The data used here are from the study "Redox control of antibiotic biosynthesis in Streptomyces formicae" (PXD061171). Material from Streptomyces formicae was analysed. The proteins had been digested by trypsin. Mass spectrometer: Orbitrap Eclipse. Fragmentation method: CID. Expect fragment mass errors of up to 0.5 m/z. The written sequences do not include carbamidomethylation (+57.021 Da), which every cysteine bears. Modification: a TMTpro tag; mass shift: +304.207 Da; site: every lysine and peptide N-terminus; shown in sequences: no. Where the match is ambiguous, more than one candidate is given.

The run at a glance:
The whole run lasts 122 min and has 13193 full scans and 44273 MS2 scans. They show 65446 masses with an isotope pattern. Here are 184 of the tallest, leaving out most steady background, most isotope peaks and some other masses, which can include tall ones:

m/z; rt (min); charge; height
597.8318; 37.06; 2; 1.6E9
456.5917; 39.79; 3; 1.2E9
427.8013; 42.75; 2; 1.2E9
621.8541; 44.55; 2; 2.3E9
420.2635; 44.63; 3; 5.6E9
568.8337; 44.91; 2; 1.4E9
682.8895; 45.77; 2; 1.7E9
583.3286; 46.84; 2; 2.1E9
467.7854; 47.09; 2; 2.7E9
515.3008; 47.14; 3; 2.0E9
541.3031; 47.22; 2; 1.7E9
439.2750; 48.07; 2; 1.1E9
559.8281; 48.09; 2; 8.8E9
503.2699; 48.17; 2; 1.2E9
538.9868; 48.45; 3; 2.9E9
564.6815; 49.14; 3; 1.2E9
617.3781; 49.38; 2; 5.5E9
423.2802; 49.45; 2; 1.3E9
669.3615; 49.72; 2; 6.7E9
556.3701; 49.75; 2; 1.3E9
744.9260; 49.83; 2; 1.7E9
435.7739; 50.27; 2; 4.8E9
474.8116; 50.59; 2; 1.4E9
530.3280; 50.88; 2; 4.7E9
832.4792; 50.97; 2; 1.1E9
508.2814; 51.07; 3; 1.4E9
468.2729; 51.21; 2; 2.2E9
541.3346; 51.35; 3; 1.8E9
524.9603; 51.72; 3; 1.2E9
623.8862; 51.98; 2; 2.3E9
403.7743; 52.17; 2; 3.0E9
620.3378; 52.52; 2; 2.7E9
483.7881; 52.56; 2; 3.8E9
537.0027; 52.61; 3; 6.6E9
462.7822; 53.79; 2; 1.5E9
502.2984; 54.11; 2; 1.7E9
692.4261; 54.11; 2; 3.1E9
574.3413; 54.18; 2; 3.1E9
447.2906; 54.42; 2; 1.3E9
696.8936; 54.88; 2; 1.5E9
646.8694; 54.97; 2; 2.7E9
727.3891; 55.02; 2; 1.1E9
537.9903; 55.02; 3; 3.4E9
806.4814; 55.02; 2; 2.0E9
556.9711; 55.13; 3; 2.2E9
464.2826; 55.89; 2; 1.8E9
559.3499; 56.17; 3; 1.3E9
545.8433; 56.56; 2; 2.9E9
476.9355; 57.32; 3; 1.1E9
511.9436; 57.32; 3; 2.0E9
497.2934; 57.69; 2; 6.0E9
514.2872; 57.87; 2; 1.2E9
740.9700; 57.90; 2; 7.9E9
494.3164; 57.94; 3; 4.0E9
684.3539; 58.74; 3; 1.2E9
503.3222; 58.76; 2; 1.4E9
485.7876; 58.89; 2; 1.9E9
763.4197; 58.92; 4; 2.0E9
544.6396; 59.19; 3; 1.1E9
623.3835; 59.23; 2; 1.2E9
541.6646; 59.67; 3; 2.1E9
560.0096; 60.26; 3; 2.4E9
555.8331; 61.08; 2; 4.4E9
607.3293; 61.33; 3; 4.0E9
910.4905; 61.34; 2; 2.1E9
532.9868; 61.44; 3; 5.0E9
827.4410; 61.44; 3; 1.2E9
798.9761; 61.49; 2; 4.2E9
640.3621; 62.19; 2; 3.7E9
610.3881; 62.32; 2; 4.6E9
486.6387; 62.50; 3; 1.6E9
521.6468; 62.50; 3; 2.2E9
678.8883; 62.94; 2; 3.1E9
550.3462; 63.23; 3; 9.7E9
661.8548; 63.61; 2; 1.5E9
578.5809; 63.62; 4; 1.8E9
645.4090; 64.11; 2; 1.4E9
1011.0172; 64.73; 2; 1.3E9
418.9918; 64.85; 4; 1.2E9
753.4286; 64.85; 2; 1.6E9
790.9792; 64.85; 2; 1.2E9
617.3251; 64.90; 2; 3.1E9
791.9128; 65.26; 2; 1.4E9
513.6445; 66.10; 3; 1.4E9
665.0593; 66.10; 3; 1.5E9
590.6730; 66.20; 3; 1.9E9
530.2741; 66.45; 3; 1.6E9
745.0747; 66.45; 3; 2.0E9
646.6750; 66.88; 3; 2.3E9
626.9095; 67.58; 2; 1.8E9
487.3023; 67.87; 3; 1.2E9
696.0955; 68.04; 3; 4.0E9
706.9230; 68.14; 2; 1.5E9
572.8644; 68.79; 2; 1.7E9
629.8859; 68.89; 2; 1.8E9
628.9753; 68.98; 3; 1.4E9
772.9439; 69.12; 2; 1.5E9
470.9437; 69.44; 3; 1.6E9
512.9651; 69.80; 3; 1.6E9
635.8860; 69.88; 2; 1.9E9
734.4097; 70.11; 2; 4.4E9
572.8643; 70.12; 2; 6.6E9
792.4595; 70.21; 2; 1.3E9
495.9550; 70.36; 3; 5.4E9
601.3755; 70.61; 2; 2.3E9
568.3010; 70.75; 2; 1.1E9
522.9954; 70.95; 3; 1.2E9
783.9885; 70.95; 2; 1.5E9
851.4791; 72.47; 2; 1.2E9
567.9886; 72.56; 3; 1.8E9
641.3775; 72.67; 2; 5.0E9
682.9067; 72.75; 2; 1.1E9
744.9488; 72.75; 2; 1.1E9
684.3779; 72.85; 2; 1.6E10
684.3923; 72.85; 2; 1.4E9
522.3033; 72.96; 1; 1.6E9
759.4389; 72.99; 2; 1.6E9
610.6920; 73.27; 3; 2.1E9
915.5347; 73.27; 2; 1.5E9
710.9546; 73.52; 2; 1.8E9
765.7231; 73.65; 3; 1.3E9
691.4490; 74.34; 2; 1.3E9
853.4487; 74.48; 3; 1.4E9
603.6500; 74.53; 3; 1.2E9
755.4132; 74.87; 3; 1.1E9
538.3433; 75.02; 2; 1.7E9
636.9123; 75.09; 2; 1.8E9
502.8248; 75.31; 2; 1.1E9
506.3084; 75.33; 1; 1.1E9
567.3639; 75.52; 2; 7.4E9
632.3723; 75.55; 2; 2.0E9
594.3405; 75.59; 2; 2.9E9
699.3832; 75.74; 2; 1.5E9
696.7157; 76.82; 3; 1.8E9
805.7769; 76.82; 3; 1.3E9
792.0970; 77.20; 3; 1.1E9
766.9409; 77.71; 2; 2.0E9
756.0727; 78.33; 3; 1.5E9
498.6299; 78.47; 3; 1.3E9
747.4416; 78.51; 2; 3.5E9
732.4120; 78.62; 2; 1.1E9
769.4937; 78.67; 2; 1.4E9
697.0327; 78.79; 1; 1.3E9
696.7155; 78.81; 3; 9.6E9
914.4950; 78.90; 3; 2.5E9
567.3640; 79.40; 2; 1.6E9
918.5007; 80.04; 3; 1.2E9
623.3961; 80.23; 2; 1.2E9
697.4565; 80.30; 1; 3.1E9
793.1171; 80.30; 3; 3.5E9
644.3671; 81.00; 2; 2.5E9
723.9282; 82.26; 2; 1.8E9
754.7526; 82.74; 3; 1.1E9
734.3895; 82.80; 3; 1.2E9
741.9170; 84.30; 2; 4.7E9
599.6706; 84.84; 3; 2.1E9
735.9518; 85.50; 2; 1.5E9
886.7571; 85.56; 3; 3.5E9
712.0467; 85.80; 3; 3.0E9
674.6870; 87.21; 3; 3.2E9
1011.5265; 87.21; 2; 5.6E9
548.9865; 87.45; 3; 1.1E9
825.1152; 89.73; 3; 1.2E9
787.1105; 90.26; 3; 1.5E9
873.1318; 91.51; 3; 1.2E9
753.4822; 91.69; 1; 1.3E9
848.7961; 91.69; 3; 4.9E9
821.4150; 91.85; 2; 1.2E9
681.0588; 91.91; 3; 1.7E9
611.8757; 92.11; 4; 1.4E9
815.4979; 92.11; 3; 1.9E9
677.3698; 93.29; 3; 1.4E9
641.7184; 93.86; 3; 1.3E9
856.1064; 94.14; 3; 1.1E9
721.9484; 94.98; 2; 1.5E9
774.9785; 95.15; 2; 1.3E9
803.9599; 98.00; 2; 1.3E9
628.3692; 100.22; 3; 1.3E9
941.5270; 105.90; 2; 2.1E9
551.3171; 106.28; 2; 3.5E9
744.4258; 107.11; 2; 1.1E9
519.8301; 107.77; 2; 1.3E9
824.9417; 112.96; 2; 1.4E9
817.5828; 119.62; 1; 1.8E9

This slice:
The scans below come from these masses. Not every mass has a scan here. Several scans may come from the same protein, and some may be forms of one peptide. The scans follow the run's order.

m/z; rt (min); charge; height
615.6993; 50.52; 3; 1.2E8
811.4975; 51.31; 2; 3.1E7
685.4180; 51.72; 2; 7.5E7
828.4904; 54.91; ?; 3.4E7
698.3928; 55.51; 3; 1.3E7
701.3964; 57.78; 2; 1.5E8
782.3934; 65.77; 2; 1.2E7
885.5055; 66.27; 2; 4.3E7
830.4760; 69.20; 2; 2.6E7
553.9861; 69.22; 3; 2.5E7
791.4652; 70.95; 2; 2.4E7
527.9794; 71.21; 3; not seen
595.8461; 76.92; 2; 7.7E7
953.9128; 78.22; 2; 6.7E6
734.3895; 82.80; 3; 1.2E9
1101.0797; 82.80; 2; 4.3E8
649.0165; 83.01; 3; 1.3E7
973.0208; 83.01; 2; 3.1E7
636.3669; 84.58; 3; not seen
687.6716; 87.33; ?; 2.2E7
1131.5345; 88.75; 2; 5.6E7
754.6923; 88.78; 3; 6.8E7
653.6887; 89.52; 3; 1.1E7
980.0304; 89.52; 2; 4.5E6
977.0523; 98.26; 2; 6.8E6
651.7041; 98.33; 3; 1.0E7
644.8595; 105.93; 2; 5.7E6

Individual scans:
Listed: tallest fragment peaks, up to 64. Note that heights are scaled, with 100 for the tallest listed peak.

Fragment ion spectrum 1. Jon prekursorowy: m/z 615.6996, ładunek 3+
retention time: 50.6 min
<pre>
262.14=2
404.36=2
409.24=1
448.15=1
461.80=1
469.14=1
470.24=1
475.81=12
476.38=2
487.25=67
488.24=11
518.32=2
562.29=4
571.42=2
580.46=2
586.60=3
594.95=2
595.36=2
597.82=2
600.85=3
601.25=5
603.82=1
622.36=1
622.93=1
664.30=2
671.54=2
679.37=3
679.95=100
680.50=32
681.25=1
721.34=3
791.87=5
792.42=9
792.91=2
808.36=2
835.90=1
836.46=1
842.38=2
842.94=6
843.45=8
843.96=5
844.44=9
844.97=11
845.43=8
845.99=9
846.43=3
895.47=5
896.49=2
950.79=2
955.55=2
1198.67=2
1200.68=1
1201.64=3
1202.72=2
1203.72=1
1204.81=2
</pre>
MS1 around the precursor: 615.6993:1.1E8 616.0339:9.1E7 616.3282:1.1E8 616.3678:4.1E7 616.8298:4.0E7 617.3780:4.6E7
Likeliest peptide: VNKPPVDPASGR - very strong, 98%
From: Glutathione hydrolase proenzyme (KY5_6696, A0A291QJS0)
Peak assignments: 404.36 -> b1, 475.81 -> b3 2+, 487.25 -> y5, 488.24 -> y5 isotope, 518.32 -> b2, 679.95 -> b7 2+, 721.34 -> y11 2+, 895.47 -> y9, 896.49 -> y9 isotope

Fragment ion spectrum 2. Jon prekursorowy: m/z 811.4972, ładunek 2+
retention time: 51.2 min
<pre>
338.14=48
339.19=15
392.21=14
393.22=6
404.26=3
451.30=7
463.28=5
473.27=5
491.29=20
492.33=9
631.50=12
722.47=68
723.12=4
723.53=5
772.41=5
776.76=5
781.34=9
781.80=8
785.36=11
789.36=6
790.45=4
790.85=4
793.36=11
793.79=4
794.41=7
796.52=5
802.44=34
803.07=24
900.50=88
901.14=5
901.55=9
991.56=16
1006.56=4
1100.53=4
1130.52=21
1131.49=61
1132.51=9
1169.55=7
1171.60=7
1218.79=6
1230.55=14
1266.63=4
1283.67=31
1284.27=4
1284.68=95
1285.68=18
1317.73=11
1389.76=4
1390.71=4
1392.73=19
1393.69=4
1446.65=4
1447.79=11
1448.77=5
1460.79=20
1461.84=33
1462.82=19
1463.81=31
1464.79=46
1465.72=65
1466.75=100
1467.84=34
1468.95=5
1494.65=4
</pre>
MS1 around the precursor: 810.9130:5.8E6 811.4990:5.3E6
Likeliest peptide: VARPGDLSAK - very strong, 98%
From: Glutathione hydrolase proenzyme (KY5_6696, A0A291QJS0)
Peak assignments: 404.26 -> b1, 451.30 -> y1, 631.50 -> b3, 722.47 -> y4, 785.36 -> b5, 802.44 -> parent-H2O 2+, 900.50 -> b6, 991.56 -> y7, 1100.53 -> b8, 1130.52 -> y8-NH3, 1171.60 -> b9, 1218.79 -> y9

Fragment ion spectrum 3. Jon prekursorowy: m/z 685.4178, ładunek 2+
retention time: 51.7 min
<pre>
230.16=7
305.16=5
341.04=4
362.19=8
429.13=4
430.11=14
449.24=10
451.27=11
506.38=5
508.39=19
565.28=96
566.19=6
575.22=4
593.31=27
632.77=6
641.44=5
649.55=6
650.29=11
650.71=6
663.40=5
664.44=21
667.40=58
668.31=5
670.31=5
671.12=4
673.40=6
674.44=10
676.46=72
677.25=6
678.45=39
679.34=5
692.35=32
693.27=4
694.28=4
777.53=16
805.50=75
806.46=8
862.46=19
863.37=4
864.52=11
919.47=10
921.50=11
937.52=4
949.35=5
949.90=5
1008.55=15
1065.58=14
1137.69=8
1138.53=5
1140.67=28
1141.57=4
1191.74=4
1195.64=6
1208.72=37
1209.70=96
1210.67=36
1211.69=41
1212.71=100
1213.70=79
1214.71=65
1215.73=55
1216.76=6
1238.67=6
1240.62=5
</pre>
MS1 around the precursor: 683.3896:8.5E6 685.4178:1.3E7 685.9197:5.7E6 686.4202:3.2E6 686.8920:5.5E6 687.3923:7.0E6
Likeliest peptide: GSGSVIGGK - very strong, 99%
From: Lipid II isoglutaminyl synthase (glutamine-hydrolyzing) subunit MurT (murT, A0A291Q1J9)
Peak assignments: 362.19 -> b1, 449.24 -> b2, 451.27 -> y1, 506.38 -> b3, 508.39 -> y2, 565.28 -> y3, 566.19 -> y3 isotope, 575.22 -> b4-H2O, 593.31 -> b4, 674.44 -> b5-H2O, 676.46 -> parent-H2O 2+, 678.45 -> y4, 679.34 -> y4 isotope, 692.35 -> b5, 693.27 -> b5 isotope, 777.53 -> y5, 805.50 -> b6, 806.46 -> b6 isotope, 862.46 -> b7, 863.37 -> b7 isotope, 864.52 -> y6, 919.47 -> b8, 921.50 -> y7, 1008.55 -> y8

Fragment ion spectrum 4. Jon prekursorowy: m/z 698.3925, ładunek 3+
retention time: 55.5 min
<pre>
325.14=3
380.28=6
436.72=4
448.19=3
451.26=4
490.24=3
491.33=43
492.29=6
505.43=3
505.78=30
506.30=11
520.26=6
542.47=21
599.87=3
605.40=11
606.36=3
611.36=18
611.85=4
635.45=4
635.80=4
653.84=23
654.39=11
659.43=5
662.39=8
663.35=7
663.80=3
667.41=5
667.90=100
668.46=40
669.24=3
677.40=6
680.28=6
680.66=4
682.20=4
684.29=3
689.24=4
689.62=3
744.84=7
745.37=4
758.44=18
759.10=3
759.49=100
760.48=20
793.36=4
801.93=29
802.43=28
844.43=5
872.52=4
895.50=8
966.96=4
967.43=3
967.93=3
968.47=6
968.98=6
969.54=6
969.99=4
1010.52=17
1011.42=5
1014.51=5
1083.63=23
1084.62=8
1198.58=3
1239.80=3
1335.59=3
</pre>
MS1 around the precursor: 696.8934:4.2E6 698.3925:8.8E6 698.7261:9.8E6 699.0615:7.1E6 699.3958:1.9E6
Likeliest peptide: ADPAVHDPNLPGPGK - very strong, 99%
From: Glutathione hydrolase proenzyme (KY5_6696, A0A291QJS0)
Peak assignments: 451.26 -> y1, 491.33 -> b2, 492.29 -> b2 isotope, 505.78 -> b7 2+, 542.47 -> y8 2+, 599.87 -> y9 2+, 605.40 -> y3, 606.36 -> y3 isotope, 611.36 -> b9 2+, 662.39 -> y4, 667.90 -> b10 2+, 668.46 -> y10 2+, 758.44 -> b5, 759.49 -> y5, 760.48 -> y5 isotope, 801.93 -> y13 2+, 872.52 -> y6, 895.50 -> b6, 1010.52 -> b7, 1011.42 -> b7 isotope, 1083.63 -> y8, 1084.62 -> y8 isotope, 1198.58 -> y9

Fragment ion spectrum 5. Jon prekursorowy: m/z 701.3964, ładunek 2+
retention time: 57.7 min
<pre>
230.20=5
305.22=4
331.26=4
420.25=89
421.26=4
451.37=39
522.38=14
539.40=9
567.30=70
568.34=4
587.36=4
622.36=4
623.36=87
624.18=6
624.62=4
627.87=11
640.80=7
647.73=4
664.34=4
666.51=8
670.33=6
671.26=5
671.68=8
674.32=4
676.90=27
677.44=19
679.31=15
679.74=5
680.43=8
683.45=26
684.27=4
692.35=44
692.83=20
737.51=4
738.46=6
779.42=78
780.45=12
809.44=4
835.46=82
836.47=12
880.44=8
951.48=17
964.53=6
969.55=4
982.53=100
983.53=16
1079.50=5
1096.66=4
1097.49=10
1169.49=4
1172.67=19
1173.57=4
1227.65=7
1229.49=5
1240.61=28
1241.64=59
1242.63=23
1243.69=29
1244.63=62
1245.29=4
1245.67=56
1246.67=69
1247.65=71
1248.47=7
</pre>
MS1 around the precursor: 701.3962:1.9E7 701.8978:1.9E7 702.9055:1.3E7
Likeliest peptide: DFPDTAK - very strong, 99%
From: Glutathione hydrolase proenzyme (KY5_6696, A0A291QJS0)
Peak assignments: 420.25 -> b1, 421.26 -> b1 isotope, 451.37 -> y1, 522.38 -> y2, 539.40 -> a2, 567.30 -> b2, 568.34 -> b2 isotope, 623.36 -> y3, 624.18 -> y3 isotope, 664.34 -> b3, 692.35 -> parent-H2O 2+, 738.46 -> y4, 779.42 -> b4, 780.45 -> b4 isotope, 835.46 -> y5, 836.47 -> y5 isotope, 880.44 -> b5, 951.48 -> b6, 964.53 -> y6-H2O, 982.53 -> y6, 983.53 -> y6 isotope

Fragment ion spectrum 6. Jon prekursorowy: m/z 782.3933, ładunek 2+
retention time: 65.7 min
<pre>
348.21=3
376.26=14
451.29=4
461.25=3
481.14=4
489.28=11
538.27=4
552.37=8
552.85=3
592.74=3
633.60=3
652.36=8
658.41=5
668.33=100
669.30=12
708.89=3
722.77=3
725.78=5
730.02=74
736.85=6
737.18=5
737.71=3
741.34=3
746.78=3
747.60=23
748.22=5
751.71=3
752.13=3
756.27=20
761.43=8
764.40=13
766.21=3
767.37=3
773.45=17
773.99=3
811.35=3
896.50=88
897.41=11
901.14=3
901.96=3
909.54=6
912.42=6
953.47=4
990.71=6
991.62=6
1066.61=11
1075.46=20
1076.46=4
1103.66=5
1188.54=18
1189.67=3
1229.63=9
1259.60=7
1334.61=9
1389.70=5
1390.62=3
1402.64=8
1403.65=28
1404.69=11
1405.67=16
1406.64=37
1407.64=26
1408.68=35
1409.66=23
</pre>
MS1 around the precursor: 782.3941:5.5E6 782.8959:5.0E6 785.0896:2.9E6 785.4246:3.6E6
Likeliest peptide: ALYEN(deam)GLYCR - very strong, 99%
From: Omega-amino acid--pyruvate aminotransferase (KY5_5809c, A0A291QH32)
Peak assignments: 348.21 -> a1, 376.26 -> b1, 461.25 -> a2, 481.14 -> y3-NH3, 489.28 -> b2, 538.27 -> y8 2+, 652.36 -> b3, 668.33 -> y5, 669.30 -> y5 isotope, 764.40 -> b4-NH3, 773.45 -> parent-H2O 2+, 896.50 -> b5, 897.41 -> b5 isotope, 912.42 -> y7, 953.47 -> b6, 1066.61 -> b7, 1075.46 -> y8, 1076.46 -> y8 isotope, 1188.54 -> y9, 1189.67 -> y9 isotope, 1229.63 -> b8, 1389.70 -> b9, 1390.62 -> b9 isotope

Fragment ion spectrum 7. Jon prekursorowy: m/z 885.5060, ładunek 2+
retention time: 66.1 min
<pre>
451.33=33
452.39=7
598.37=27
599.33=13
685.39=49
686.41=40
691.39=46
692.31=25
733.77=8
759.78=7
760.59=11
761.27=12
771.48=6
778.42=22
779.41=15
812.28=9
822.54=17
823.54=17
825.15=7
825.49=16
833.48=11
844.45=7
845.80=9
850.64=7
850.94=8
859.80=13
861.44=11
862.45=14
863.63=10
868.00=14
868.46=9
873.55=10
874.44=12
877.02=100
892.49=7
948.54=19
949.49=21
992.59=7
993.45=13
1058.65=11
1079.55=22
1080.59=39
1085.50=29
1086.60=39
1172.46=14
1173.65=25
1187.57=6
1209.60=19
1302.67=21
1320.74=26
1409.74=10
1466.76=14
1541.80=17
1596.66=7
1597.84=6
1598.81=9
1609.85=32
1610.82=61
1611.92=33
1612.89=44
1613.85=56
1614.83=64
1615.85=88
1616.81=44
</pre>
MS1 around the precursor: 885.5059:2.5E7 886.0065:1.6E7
Likeliest peptide: GSLESIGHSFK - very strong, 99%
From: Glutathione hydrolase proenzyme (KY5_6696, A0A291QJS0)
Peak assignments: 451.33 -> y1, 452.39 -> y1 isotope, 598.37 -> y2, 599.33 -> y2 isotope, 685.39 -> y3, 691.39 -> b4, 692.31 -> b4 isotope, 778.42 -> b5, 822.54 -> y4, 861.44 -> y5-H2O, 862.45 -> y5-NH3, 863.63 -> y5-NH3 isotope, 873.55 -> b6-H2O, 948.54 -> b7, 992.59 -> y6, 1079.55 -> y7, 1085.50 -> b8

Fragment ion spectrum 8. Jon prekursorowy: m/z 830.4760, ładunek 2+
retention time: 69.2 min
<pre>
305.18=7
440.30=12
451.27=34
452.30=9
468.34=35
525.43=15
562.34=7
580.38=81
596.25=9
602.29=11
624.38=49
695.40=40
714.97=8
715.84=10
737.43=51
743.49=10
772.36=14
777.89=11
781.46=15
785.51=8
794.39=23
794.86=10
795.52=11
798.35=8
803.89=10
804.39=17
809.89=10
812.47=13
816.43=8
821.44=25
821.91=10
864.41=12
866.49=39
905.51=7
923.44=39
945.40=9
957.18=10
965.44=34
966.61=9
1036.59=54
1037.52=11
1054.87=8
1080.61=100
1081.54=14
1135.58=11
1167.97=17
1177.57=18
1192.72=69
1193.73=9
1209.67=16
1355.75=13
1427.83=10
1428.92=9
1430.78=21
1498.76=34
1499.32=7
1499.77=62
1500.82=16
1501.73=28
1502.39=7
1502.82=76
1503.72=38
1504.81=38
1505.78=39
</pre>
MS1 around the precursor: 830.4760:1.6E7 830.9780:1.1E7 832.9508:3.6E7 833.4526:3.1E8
Likeliest peptide: YGVIEVDEK - very strong, 99%
From: Lipid II isoglutaminyl synthase (glutamine-hydrolyzing) subunit MurT (murT, A0A291Q1J9)
Peak assignments: 440.30 -> a1, 451.27 -> y1, 452.30 -> y1 isotope, 468.34 -> b1, 525.43 -> b2, 562.34 -> y2-H2O, 580.38 -> y2, 624.38 -> b3, 695.40 -> y3, 737.43 -> b4, 794.39 -> y4, 821.44 -> parent-H2O 2+, 866.49 -> b5, 905.51 -> y5-H2O, 923.44 -> y5, 965.44 -> b6, 966.61 -> b6 isotope, 1036.59 -> y6, 1037.52 -> y6 isotope, 1080.61 -> b7, 1081.54 -> b7 isotope, 1135.58 -> y7, 1192.72 -> y8, 1193.73 -> y8 isotope, 1209.67 -> b8

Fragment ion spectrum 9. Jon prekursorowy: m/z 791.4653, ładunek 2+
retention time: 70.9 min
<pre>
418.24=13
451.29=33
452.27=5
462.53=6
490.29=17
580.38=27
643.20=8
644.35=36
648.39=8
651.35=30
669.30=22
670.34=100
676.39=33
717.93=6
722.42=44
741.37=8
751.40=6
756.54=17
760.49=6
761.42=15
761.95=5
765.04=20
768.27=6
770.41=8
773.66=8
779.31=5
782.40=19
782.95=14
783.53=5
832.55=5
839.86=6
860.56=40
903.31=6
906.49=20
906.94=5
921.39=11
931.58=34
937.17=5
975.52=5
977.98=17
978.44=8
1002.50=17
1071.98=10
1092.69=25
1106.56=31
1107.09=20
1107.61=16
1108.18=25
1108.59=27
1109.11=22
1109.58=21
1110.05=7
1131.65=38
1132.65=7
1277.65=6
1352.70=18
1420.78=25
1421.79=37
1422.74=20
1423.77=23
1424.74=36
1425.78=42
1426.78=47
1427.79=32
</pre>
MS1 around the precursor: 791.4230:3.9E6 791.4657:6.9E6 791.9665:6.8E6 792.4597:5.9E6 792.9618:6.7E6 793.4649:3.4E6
Likeliest peptide: GQWLAAAEK - very strong, 99%
From: Glutathione hydrolase proenzyme (KY5_6696, A0A291QJS0)
Peak assignments: 451.29 -> y1, 452.27 -> y1 isotope, 490.29 -> b2, 580.38 -> y2, 648.39 -> a3, 651.35 -> y3, 676.39 -> b3, 722.42 -> y4, 782.40 -> parent-H2O 2+, 832.55 -> a5, 860.56 -> b5, 906.49 -> y6, 931.58 -> b6, 1002.50 -> b7, 1092.69 -> y7, 1131.65 -> b8, 1132.65 -> b8 isotope

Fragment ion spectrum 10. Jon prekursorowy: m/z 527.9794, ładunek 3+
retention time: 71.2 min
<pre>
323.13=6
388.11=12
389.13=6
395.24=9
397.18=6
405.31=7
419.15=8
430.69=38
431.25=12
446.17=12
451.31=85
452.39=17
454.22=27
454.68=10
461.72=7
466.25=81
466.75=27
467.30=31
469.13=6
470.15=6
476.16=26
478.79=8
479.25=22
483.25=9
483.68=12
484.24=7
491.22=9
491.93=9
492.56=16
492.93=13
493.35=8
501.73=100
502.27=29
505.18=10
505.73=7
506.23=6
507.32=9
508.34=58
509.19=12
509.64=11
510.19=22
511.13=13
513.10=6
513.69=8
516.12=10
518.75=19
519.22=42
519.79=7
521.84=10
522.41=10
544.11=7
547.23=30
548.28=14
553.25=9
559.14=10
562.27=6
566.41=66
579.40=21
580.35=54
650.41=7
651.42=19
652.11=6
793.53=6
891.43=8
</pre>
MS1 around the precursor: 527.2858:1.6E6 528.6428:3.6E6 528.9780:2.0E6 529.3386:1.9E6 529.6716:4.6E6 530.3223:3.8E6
The same neutral mass as scan 9, in a different charge state and at about the same time. Recurring here: that scan's y1, y2 and y3.
Likeliest peptide: GQWLAAAEK - very strong, 99%
From: Glutathione hydrolase proenzyme (KY5_6696, A0A291QJS0)
Peak assignments: 395.24 -> b4 2+, 397.18 -> y5 2+, 430.69 -> b5 2+, 451.31 -> y1, 452.39 -> y1 isotope, 466.25 -> b6 2+, 492.93 -> b7-H2O 2+, 501.73 -> b7 2+, 562.27 -> y2-H2O, 566.41 -> b8 2+, 580.35 -> y2, 651.42 -> y3, 793.53 -> y5

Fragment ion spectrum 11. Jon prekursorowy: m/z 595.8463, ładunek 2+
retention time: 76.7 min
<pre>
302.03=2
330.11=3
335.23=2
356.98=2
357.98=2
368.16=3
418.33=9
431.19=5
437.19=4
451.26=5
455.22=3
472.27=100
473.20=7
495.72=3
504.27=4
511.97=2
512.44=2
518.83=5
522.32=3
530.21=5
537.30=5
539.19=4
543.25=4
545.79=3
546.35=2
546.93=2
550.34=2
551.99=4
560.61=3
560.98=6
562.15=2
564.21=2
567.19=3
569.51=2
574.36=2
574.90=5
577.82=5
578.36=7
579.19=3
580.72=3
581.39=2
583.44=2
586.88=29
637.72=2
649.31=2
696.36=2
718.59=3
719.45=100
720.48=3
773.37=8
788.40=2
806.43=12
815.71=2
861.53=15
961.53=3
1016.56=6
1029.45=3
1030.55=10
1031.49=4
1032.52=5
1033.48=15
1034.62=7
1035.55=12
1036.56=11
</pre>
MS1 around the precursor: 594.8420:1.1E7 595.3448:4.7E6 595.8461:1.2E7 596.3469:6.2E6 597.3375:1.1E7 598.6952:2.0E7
Likeliest peptide: LWDSPLR - very strong, 98%
From: Glutathione hydrolase proenzyme (KY5_6696, A0A291QJS0)
Peak assignments: 368.16 -> y3-NH3, 418.33 -> b1, 455.22 -> y4-NH3, 472.27 -> y4, 473.20 -> y4 isotope, 586.88 -> parent-H2O 2+, 719.45 -> b3, 720.48 -> b3 isotope, 773.37 -> y6, 788.40 -> b4-H2O, 806.43 -> b4, 1016.56 -> b6

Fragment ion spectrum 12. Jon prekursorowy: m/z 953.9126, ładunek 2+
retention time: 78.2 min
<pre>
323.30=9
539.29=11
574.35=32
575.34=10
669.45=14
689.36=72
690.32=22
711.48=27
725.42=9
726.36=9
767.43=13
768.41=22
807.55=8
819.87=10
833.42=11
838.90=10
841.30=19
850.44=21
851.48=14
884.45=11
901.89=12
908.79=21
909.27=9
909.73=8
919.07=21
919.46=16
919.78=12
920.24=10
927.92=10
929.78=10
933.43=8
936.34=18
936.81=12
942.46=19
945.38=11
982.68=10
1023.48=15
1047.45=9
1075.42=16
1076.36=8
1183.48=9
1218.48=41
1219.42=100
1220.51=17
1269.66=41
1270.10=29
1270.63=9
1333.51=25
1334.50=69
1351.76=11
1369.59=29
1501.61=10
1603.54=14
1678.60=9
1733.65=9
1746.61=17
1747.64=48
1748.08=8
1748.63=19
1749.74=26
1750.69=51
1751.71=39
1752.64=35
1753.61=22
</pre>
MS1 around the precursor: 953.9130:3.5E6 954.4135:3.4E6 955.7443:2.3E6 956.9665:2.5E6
Likeliest peptide: PGDDWFCGECGFR - weak, 55%
From: Lipid II isoglutaminyl synthase (glutamine-hydrolyzing) subunit MurT (murT, A0A291Q1J9), if the peptide is right
Peak assignments: 539.29 -> y4, 574.35 -> b3, 575.34 -> b3 isotope, 689.36 -> b4, 690.32 -> b4 isotope, 725.42 -> y6, 1218.48 -> y9, 1333.51 -> y10

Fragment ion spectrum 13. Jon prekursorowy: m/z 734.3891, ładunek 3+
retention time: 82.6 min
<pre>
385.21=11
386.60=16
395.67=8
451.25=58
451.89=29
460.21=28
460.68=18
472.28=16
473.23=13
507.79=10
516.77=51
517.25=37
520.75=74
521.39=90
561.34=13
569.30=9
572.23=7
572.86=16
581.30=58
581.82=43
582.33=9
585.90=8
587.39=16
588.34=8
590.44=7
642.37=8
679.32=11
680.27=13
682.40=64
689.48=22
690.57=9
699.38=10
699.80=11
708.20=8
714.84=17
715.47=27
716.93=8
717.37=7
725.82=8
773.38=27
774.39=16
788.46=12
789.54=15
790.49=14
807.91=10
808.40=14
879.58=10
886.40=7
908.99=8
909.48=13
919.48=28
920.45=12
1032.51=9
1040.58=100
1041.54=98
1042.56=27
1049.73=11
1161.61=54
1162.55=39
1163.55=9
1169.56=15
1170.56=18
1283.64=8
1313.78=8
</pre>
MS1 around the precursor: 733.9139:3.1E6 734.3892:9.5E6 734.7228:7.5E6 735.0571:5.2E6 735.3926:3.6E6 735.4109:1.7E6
Likeliest peptide: NAAQTELEPGLWDSPLR - very strong, 99%
From: Glutathione hydrolase proenzyme (KY5_6696, A0A291QJS0)
Peak assignments: 385.21 -> y3, 516.77 -> b7 2+, 520.75 -> y9 2+, 561.34 -> b3, 569.30 -> y5-H2O, 572.23 -> b8-H2O 2+, 581.30 -> b8 2+, 587.39 -> y5, 689.48 -> b4, 690.57 -> b4 isotope, 714.84 -> b11 2+, 773.38 -> y6, 774.39 -> y6 isotope, 808.40 -> b12 2+, 886.40 -> y7, 908.99 -> b14 2+, 919.48 -> b6, 920.45 -> b6 isotope, 1032.51 -> b7, 1040.58 -> y9, 1161.61 -> b8, 1162.55 -> b8 isotope, 1169.56 -> y10

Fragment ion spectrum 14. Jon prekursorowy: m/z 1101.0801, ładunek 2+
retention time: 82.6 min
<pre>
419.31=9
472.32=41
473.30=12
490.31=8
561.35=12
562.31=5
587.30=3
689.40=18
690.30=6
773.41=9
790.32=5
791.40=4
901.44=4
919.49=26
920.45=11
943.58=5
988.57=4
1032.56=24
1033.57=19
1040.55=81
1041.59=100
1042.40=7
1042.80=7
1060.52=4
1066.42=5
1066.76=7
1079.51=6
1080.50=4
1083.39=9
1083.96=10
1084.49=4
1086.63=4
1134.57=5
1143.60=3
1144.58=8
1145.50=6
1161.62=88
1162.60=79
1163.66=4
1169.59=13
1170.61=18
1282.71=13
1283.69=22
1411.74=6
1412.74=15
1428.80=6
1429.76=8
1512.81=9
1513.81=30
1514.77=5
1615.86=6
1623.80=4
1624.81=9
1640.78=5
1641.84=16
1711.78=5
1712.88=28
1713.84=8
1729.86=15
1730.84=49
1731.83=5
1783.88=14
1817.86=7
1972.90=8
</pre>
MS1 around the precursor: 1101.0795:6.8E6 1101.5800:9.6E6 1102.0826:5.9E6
Same neutral mass as scan 13, in a different charge state and at about the same time. The peaks in common include that scan's b3, b4, b6, b7, b8, y5, y9 and y10.
Likeliest peptide: NAAQTELEPGLWDSPLR - very strong, 99%
From: Glutathione hydrolase proenzyme (KY5_6696, A0A291QJS0)
Peak assignments: 419.31 -> b1, 472.32 -> y4, 490.31 -> b2, 561.35 -> b3, 562.31 -> b3 isotope, 587.30 -> y5, 689.40 -> b4, 690.30 -> b4 isotope, 773.41 -> y6 or b5-NH3, 790.32 -> b5, 901.44 -> b6-H2O, 919.49 -> b6, 920.45 -> b6 isotope, 943.58 -> y8, 1032.56 -> b7, 1033.57 -> b7 isotope, 1040.55 -> y9, 1143.60 -> b8-H2O, 1144.58 -> b8-NH3, 1145.50 -> b8-NH3 isotope, 1161.62 -> b8, 1162.60 -> b8 isotope, 1169.59 -> y10, 1282.71 -> y11, 1428.80 -> b11, 1512.81 -> y13, 1623.80 -> y14-NH3, 1640.78 -> y14, 1712.88 -> b13-NH3, 1713.84 -> b13-NH3 isotope, 1729.86 -> b13

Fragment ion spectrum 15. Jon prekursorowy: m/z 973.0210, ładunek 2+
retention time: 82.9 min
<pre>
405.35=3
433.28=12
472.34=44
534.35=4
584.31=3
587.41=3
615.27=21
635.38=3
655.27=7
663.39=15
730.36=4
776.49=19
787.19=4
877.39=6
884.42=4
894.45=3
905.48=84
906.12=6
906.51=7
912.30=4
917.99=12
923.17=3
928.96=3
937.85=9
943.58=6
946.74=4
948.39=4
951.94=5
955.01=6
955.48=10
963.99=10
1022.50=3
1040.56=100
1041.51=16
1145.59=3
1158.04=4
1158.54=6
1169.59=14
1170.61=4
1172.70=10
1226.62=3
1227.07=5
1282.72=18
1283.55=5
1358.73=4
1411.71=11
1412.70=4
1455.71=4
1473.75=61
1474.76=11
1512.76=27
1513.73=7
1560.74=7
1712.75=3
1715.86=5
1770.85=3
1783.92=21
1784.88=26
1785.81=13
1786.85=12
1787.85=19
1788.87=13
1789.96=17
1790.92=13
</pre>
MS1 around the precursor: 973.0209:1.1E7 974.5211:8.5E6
Against scan 13, this peptide measures about 256.12 Da lighter. Recurring here: that scan's y5, y9 and y10. Shifted by that mass: scan 13's b4 to 433.28 (b1 here), b6 to 663.39 (b3 here), b7 to 776.49 (b4 here), b8 to 905.48 (b5 here).
Likeliest peptide: QTELEPGLWDSPLR - very strong, 99%
From: Glutathione hydrolase proenzyme (KY5_6696, A0A291QJS0)
Peak assignments: 405.35 -> a1, 433.28 -> b1, 472.34 -> y4, 534.35 -> b2, 587.41 -> y5, 635.38 -> a3, 663.39 -> b3, 776.49 -> b4, 905.48 -> b5, 943.58 -> y8, 963.99 -> parent-H2O 2+, 1022.50 -> y9-H2O, 1040.56 -> y9, 1169.59 -> y10, 1170.61 -> y10 isotope, 1172.70 -> b8, 1282.72 -> y11, 1283.55 -> y11 isotope, 1358.73 -> b9, 1411.71 -> y12, 1412.70 -> y12 isotope, 1455.71 -> b10-H2O, 1473.75 -> b10, 1474.76 -> b10 isotope, 1512.76 -> y13, 1513.73 -> y13 isotope, 1560.74 -> b11, 1770.85 -> b13

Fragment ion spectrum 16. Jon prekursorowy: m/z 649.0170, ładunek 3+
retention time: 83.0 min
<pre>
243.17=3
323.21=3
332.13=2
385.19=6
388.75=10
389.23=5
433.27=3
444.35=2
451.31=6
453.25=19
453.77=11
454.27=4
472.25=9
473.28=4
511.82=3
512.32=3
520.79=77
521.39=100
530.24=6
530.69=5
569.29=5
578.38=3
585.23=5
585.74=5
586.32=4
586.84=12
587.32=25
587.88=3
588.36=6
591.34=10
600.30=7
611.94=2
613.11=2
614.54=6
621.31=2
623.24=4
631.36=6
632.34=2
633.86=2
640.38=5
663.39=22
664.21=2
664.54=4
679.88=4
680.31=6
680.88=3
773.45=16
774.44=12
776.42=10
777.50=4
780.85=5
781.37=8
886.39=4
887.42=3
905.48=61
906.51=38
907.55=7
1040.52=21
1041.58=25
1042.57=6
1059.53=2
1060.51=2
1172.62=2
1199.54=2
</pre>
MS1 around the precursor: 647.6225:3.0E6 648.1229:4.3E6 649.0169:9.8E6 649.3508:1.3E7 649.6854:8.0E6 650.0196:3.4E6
Same neutral mass as scan 15, at another charge and at about the same time. Recurring here: scan 15's b1, b3, b4, b5, b8, y4, y5 and y9.
Likeliest peptide: QTELEPGLWDSPLR - very strong, 99%
From: Glutathione hydrolase proenzyme (KY5_6696, A0A291QJS0)
Peak assignments: 385.19 -> y3, 388.75 -> b4 2+, 433.27 -> b1, 453.25 -> b5 2+, 472.25 -> y4, 520.79 -> y9 2+, 530.24 -> b7 2+, 569.29 -> y5-H2O, 585.23 -> y10 2+, 586.84 -> b8 2+, 587.32 -> y5, 663.39 -> b3, 664.21 -> b3 isotope, 679.88 -> b9 2+, 773.45 -> y6, 776.42 -> b4, 777.50 -> b4 isotope, 781.37 -> b11 2+, 886.39 -> y7, 905.48 -> b5, 906.51 -> b5 isotope, 1040.52 -> y9, 1041.58 -> b7-H2O, 1059.53 -> b7, 1172.62 -> b8

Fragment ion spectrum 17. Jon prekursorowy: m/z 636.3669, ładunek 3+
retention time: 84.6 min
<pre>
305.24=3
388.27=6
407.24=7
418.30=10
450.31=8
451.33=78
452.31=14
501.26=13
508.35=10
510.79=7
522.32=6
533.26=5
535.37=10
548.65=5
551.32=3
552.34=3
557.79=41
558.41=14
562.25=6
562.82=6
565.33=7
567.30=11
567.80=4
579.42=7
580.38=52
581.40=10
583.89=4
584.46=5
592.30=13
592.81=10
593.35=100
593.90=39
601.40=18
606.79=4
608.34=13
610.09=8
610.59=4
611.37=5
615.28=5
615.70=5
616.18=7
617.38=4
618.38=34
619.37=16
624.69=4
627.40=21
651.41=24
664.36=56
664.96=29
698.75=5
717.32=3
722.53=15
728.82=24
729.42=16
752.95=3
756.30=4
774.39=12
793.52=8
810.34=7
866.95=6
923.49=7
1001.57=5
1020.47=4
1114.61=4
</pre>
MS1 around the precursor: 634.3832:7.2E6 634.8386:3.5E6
Compared with scan 10, this peptide measures about 325.16 Da heavier. Recurring here: scan 10's y1, y2, y3 and y5. Moved by the same mass, divided by the ion's charge: that scan's b4 2+ to 557.79 (b7 2+ here), b5 2+ to 593.35 (b8 2+ here), b7 2+ to 664.36 (b10 2+ here), b8 2+ to 728.82 (b11 2+ here).
Likeliest peptide: LPN(deam)GQWLAAAEK - strong, 85%; alternatively LPNGQ(deam)WLAAAEK - very weak, 5%
Localization is not certain.
From: Glutathione hydrolase proenzyme (KY5_6696, A0A291QJS0)
Peak assignments under the best match: 418.30 -> b1, 451.33 -> y1, 452.31 -> y1 isotope, 501.26 -> b6 2+, 557.79 -> b7 2+, 580.38 -> y2, 581.40 -> y2 isotope, 593.35 -> b8 2+, 651.41 -> y3, 664.36 -> b10 2+, 722.53 -> y4, 728.82 -> b11 2+, 793.52 -> y5, 1001.57 -> b6, 1114.61 -> b7

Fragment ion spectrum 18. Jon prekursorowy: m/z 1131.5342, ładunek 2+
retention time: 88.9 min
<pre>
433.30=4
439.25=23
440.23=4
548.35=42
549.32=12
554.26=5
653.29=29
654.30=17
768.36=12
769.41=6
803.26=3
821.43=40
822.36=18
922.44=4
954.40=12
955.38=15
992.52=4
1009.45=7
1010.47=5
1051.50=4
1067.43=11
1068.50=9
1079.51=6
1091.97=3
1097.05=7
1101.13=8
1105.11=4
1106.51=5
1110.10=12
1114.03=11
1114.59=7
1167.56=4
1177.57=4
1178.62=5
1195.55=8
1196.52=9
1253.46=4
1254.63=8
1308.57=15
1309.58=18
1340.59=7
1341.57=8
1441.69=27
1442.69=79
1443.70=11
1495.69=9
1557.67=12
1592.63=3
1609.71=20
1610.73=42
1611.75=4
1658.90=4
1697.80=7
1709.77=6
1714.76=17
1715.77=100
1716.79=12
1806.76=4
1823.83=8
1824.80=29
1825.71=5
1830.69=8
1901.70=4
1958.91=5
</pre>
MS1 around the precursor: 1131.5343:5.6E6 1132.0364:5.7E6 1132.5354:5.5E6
Likeliest peptide: GADGTDTSWLWDVDYTR - very strong, 99%
From: Lipid II isoglutaminyl synthase (glutamine-hydrolyzing) subunit MurT (murT, A0A291Q1J9)
Peak assignments: 433.30 -> b2, 439.25 -> y3, 440.23 -> y3 isotope, 548.35 -> b3, 549.32 -> b3 isotope, 554.26 -> y4, 653.29 -> y5, 768.36 -> y6, 769.41 -> y6 isotope, 803.26 -> b6-H2O, 821.43 -> b6, 822.36 -> b6 isotope, 922.44 -> b7, 954.40 -> y7, 1009.45 -> b8, 1010.47 -> b8 isotope, 1067.43 -> y8, 1068.50 -> y8 isotope, 1167.56 -> a9, 1177.57 -> b9-H2O, 1195.55 -> b9, 1253.46 -> y9, 1308.57 -> b10, 1340.59 -> y10, 1441.69 -> y11, 1609.71 -> b12, 1697.80 -> y14-NH3, 1714.76 -> y14, 1806.76 -> b14-NH3, 1823.83 -> b14, 1958.91 -> a15

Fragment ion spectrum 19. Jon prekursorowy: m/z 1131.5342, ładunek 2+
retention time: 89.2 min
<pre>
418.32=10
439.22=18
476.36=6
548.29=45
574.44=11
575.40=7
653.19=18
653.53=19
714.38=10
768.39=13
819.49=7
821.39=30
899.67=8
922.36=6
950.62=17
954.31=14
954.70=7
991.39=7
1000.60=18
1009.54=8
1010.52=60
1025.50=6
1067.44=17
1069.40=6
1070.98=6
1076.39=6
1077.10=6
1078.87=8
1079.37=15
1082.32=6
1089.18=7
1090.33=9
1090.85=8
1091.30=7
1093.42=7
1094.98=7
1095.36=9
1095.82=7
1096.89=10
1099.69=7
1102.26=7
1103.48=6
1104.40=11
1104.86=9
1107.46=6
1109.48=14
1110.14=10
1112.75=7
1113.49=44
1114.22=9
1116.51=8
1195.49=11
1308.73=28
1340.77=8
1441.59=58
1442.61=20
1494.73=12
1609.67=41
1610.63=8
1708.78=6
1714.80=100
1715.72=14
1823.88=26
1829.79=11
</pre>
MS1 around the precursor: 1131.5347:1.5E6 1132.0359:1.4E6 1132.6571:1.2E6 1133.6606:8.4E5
The same precursor as scan 18 and at about the same time. Recurring here: scan 18's y3, y5, y6, y7, y8, y10, y11 and y14.
Likeliest peptide: GADGTDTSWLWDVDYTR - very strong, 99%
From: Lipid II isoglutaminyl synthase (glutamine-hydrolyzing) subunit MurT (murT, A0A291Q1J9)
Peak assignments: 439.22 -> y3, 548.29 -> b3, 653.53 -> y5, 768.39 -> y6, 821.39 -> b6, 922.36 -> b7, 954.31 -> y7, 991.39 -> b8-H2O, 1009.54 -> b8, 1067.44 -> y8, 1195.49 -> b9, 1308.73 -> b10, 1340.77 -> y10, 1441.59 -> y11, 1442.61 -> y11 isotope, 1494.73 -> b11, 1609.67 -> b12, 1610.63 -> b12 isotope, 1708.78 -> b13, 1714.80 -> y14, 1715.72 -> y14 isotope, 1823.88 -> b14, 1829.79 -> y15

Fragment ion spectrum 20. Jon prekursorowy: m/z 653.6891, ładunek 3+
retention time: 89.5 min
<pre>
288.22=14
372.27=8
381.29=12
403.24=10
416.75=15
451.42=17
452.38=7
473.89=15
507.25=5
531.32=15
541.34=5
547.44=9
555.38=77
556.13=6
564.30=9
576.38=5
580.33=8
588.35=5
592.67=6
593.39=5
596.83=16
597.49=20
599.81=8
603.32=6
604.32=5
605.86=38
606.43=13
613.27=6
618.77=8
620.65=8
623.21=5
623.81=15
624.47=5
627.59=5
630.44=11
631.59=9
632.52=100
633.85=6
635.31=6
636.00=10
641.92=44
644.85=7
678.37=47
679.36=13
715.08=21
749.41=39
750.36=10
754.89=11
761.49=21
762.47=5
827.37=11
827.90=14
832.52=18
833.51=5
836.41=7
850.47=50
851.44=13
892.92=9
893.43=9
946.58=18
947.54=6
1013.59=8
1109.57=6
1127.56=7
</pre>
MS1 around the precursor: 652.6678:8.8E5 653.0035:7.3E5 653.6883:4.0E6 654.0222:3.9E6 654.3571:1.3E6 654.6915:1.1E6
Likeliest peptide: IETIANYTAFQDLR - very strong, 99%
From: Lipid II isoglutaminyl synthase (glutamine-hydrolyzing) subunit MurT (murT, A0A291Q1J9)
Peak assignments: 288.22 -> y2, 381.29 -> b4 2+, 403.24 -> y3, 416.75 -> y7-H2O 2+ or b5 2+, 507.25 -> y8 2+, 531.32 -> y4, 547.44 -> b2, 555.38 -> b7 2+, 564.30 -> y9 2+, 596.83 -> b8-H2O 2+, 599.81 -> y10 2+, 605.86 -> b8 2+, 630.44 -> b3-H2O, 632.52 -> b9-H2O 2+, 678.37 -> y5, 679.36 -> y5 isotope, 715.08 -> b10 2+, 749.41 -> y6, 750.36 -> y6 isotope, 761.49 -> b4, 832.52 -> b5, 833.51 -> b5 isotope, 836.41 -> b12 2+, 850.47 -> y7, 851.44 -> y7 isotope, 893.43 -> b13 2+, 946.58 -> b6, 947.54 -> b6 isotope, 1013.59 -> y8, 1127.56 -> y9

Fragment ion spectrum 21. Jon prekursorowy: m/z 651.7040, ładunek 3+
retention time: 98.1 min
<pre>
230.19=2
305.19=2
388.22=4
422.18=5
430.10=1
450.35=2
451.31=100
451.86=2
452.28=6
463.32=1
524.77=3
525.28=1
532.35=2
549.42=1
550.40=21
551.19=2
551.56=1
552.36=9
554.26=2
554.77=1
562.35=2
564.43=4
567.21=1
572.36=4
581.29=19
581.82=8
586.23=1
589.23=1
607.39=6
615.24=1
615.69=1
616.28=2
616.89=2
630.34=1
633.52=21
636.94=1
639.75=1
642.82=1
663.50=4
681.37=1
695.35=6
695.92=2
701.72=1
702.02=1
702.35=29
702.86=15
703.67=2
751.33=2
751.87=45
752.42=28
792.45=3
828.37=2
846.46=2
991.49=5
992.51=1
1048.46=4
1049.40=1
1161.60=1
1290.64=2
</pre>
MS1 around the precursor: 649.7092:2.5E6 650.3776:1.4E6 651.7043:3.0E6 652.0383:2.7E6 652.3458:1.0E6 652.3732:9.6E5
Likeliest peptide: GN(deam)GFFYGIELVK - strong, 95%
From: Omega-amino acid--pyruvate aminotransferase (KY5_5809c, A0A291QH32)
Peak assignments: 451.31 -> y1, 524.77 -> b7 2+, 550.40 -> y2, 572.36 -> b8-H2O 2+, 581.29 -> b8 2+, 663.50 -> y3, 702.35 -> b10 2+, 751.87 -> b11 2+, 792.45 -> y4, 828.37 -> b5, 991.49 -> b6, 992.51 -> b6 isotope, 1048.46 -> b7, 1049.40 -> b7 isotope, 1161.60 -> b8, 1290.64 -> b9

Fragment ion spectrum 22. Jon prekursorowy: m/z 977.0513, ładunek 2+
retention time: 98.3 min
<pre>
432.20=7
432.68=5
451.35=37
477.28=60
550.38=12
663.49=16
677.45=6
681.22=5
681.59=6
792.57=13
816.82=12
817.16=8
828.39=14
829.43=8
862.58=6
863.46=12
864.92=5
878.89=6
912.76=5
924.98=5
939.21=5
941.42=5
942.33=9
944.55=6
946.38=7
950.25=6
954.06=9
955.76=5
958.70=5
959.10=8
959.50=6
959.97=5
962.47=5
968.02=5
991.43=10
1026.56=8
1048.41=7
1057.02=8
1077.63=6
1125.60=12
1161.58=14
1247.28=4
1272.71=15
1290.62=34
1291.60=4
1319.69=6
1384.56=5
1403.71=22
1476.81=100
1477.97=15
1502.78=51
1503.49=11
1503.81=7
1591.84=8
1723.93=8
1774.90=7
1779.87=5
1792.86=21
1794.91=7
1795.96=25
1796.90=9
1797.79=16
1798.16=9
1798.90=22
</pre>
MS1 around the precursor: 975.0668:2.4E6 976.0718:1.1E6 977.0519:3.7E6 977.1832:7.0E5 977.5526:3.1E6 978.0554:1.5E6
The same neutral mass as scan 21, in a different charge state and at about the same time. The peaks in common include scan 21's b6, b7, b8, b9, y1, y2, y3 and y4.
Likeliest peptide: GN(deam)GFFYGIELVK - very strong, 98%
From: Omega-amino acid--pyruvate aminotransferase (KY5_5809c, A0A291QH32)
Peak assignments: 451.35 -> y1, 477.28 -> b2, 550.38 -> y2, 663.49 -> y3, 681.22 -> b4, 792.57 -> y4, 828.39 -> b5, 829.43 -> b5 isotope, 944.55 -> y6-H2O, 962.47 -> y6, 968.02 -> parent-H2O 2+, 991.43 -> b6, 1048.41 -> b7, 1125.60 -> y7, 1161.58 -> b8, 1272.71 -> y8, 1290.62 -> b9, 1291.60 -> b9 isotope, 1403.71 -> b10, 1476.81 -> y10, 1477.97 -> y10 isotope, 1502.78 -> b11, 1591.84 -> y11

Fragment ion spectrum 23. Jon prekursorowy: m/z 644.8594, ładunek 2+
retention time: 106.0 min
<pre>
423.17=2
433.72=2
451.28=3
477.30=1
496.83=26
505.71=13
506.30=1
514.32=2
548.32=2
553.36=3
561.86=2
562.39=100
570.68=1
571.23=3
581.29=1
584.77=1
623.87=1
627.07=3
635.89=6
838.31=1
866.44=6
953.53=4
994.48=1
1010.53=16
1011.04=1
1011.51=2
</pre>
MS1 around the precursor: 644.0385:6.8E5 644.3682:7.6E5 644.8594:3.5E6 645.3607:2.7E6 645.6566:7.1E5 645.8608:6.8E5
Likeliest peptide: YLDGLSGLF - strong, 90%
From: Omega-amino acid--pyruvate aminotransferase (KY5_5809c, A0A291QH32)
Peak assignments: 553.36 -> a2, 635.89 -> parent-H2O 2+, 866.44 -> b5, 953.53 -> b6, 1010.53 -> b7

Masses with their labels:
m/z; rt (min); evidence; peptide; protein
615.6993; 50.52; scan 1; VNKPPVDPASGR; Glutathione hydrolase proenzyme (A0A291QJS0)
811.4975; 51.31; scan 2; VARPGDLSAK; Glutathione hydrolase proenzyme (A0A291QJS0)
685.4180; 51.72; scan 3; GSGSVIGGK; murT
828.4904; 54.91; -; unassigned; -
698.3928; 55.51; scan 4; ADPAVHDPNLPGPGK; Glutathione hydrolase proenzyme (A0A291QJS0)
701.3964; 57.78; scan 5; DFPDTAK; Glutathione hydrolase proenzyme (A0A291QJS0)
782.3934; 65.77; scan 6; ALYEN(deam)GLYCR; Omega-amino acid--pyruvate aminotransferase (A0A291QH32)
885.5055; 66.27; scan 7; GSLESIGHSFK; Glutathione hydrolase proenzyme (A0A291QJS0)
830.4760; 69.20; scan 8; YGVIEVDEK; murT
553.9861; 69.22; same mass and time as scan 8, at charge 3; YGVIEVDEK; murT
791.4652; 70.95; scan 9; GQWLAAAEK; Glutathione hydrolase proenzyme (A0A291QJS0)
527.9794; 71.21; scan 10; GQWLAAAEK; Glutathione hydrolase proenzyme (A0A291QJS0)
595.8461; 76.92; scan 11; LWDSPLR; Glutathione hydrolase proenzyme (A0A291QJS0)
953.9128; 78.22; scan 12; PGDDWFCGECGFR (uncertain); murT, if the peptide is right
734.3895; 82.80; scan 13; NAAQTELEPGLWDSPLR; Glutathione hydrolase proenzyme (A0A291QJS0)
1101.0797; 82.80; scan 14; NAAQTELEPGLWDSPLR; Glutathione hydrolase proenzyme (A0A291QJS0)
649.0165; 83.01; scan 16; QTELEPGLWDSPLR; Glutathione hydrolase proenzyme (A0A291QJS0)
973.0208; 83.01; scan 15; QTELEPGLWDSPLR; Glutathione hydrolase proenzyme (A0A291QJS0)
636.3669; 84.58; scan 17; LPN(deam)GQWLAAAEK (site uncertain); Glutathione hydrolase proenzyme (A0A291QJS0)
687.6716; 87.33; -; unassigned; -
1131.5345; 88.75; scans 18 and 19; GADGTDTSWLWDVDYTR; murT
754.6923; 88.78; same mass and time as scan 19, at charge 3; GADGTDTSWLWDVDYTR; murT
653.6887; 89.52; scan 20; IETIANYTAFQDLR; murT
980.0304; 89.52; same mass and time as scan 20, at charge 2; IETIANYTAFQDLR; murT
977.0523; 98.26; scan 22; GN(deam)GFFYGIELVK; Omega-amino acid--pyruvate aminotransferase (A0A291QH32)
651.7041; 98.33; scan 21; GN(deam)GFFYGIELVK; Omega-amino acid--pyruvate aminotransferase (A0A291QH32)
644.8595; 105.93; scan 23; YLDGLSGLF; Omega-amino acid--pyruvate aminotransferase (A0A291QH32)

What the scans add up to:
- Scans 1, 2, 4, 5, 7, 9, 10, 11, 13, 14, 15, 16 and 17: 10 peptides of Glutathione hydrolase proenzyme (KY5_6696, A0A291QJS0). These scans cover residues 183-189, 237-258, 443-457, 517-544 and 558-569 of its 584 residues.
- Scans 3, 8, 18, 19 and 20: 4 peptides of Lipid II isoglutaminyl synthase (glutamine-hydrolyzing) subunit MurT (murT, A0A291Q1J9). These scans cover residues 32-40, 110-118, 333-349 and 394-407 of its 412 residues. Scan 12 may belong here too.
- Scans 6, 21, 22 and 23: 3 peptides of Omega-amino acid--pyruvate aminotransferase (KY5_5809c, A0A291QH32). These scans cover residues 53-61, 375-386 and 410-419 of its 459 residues.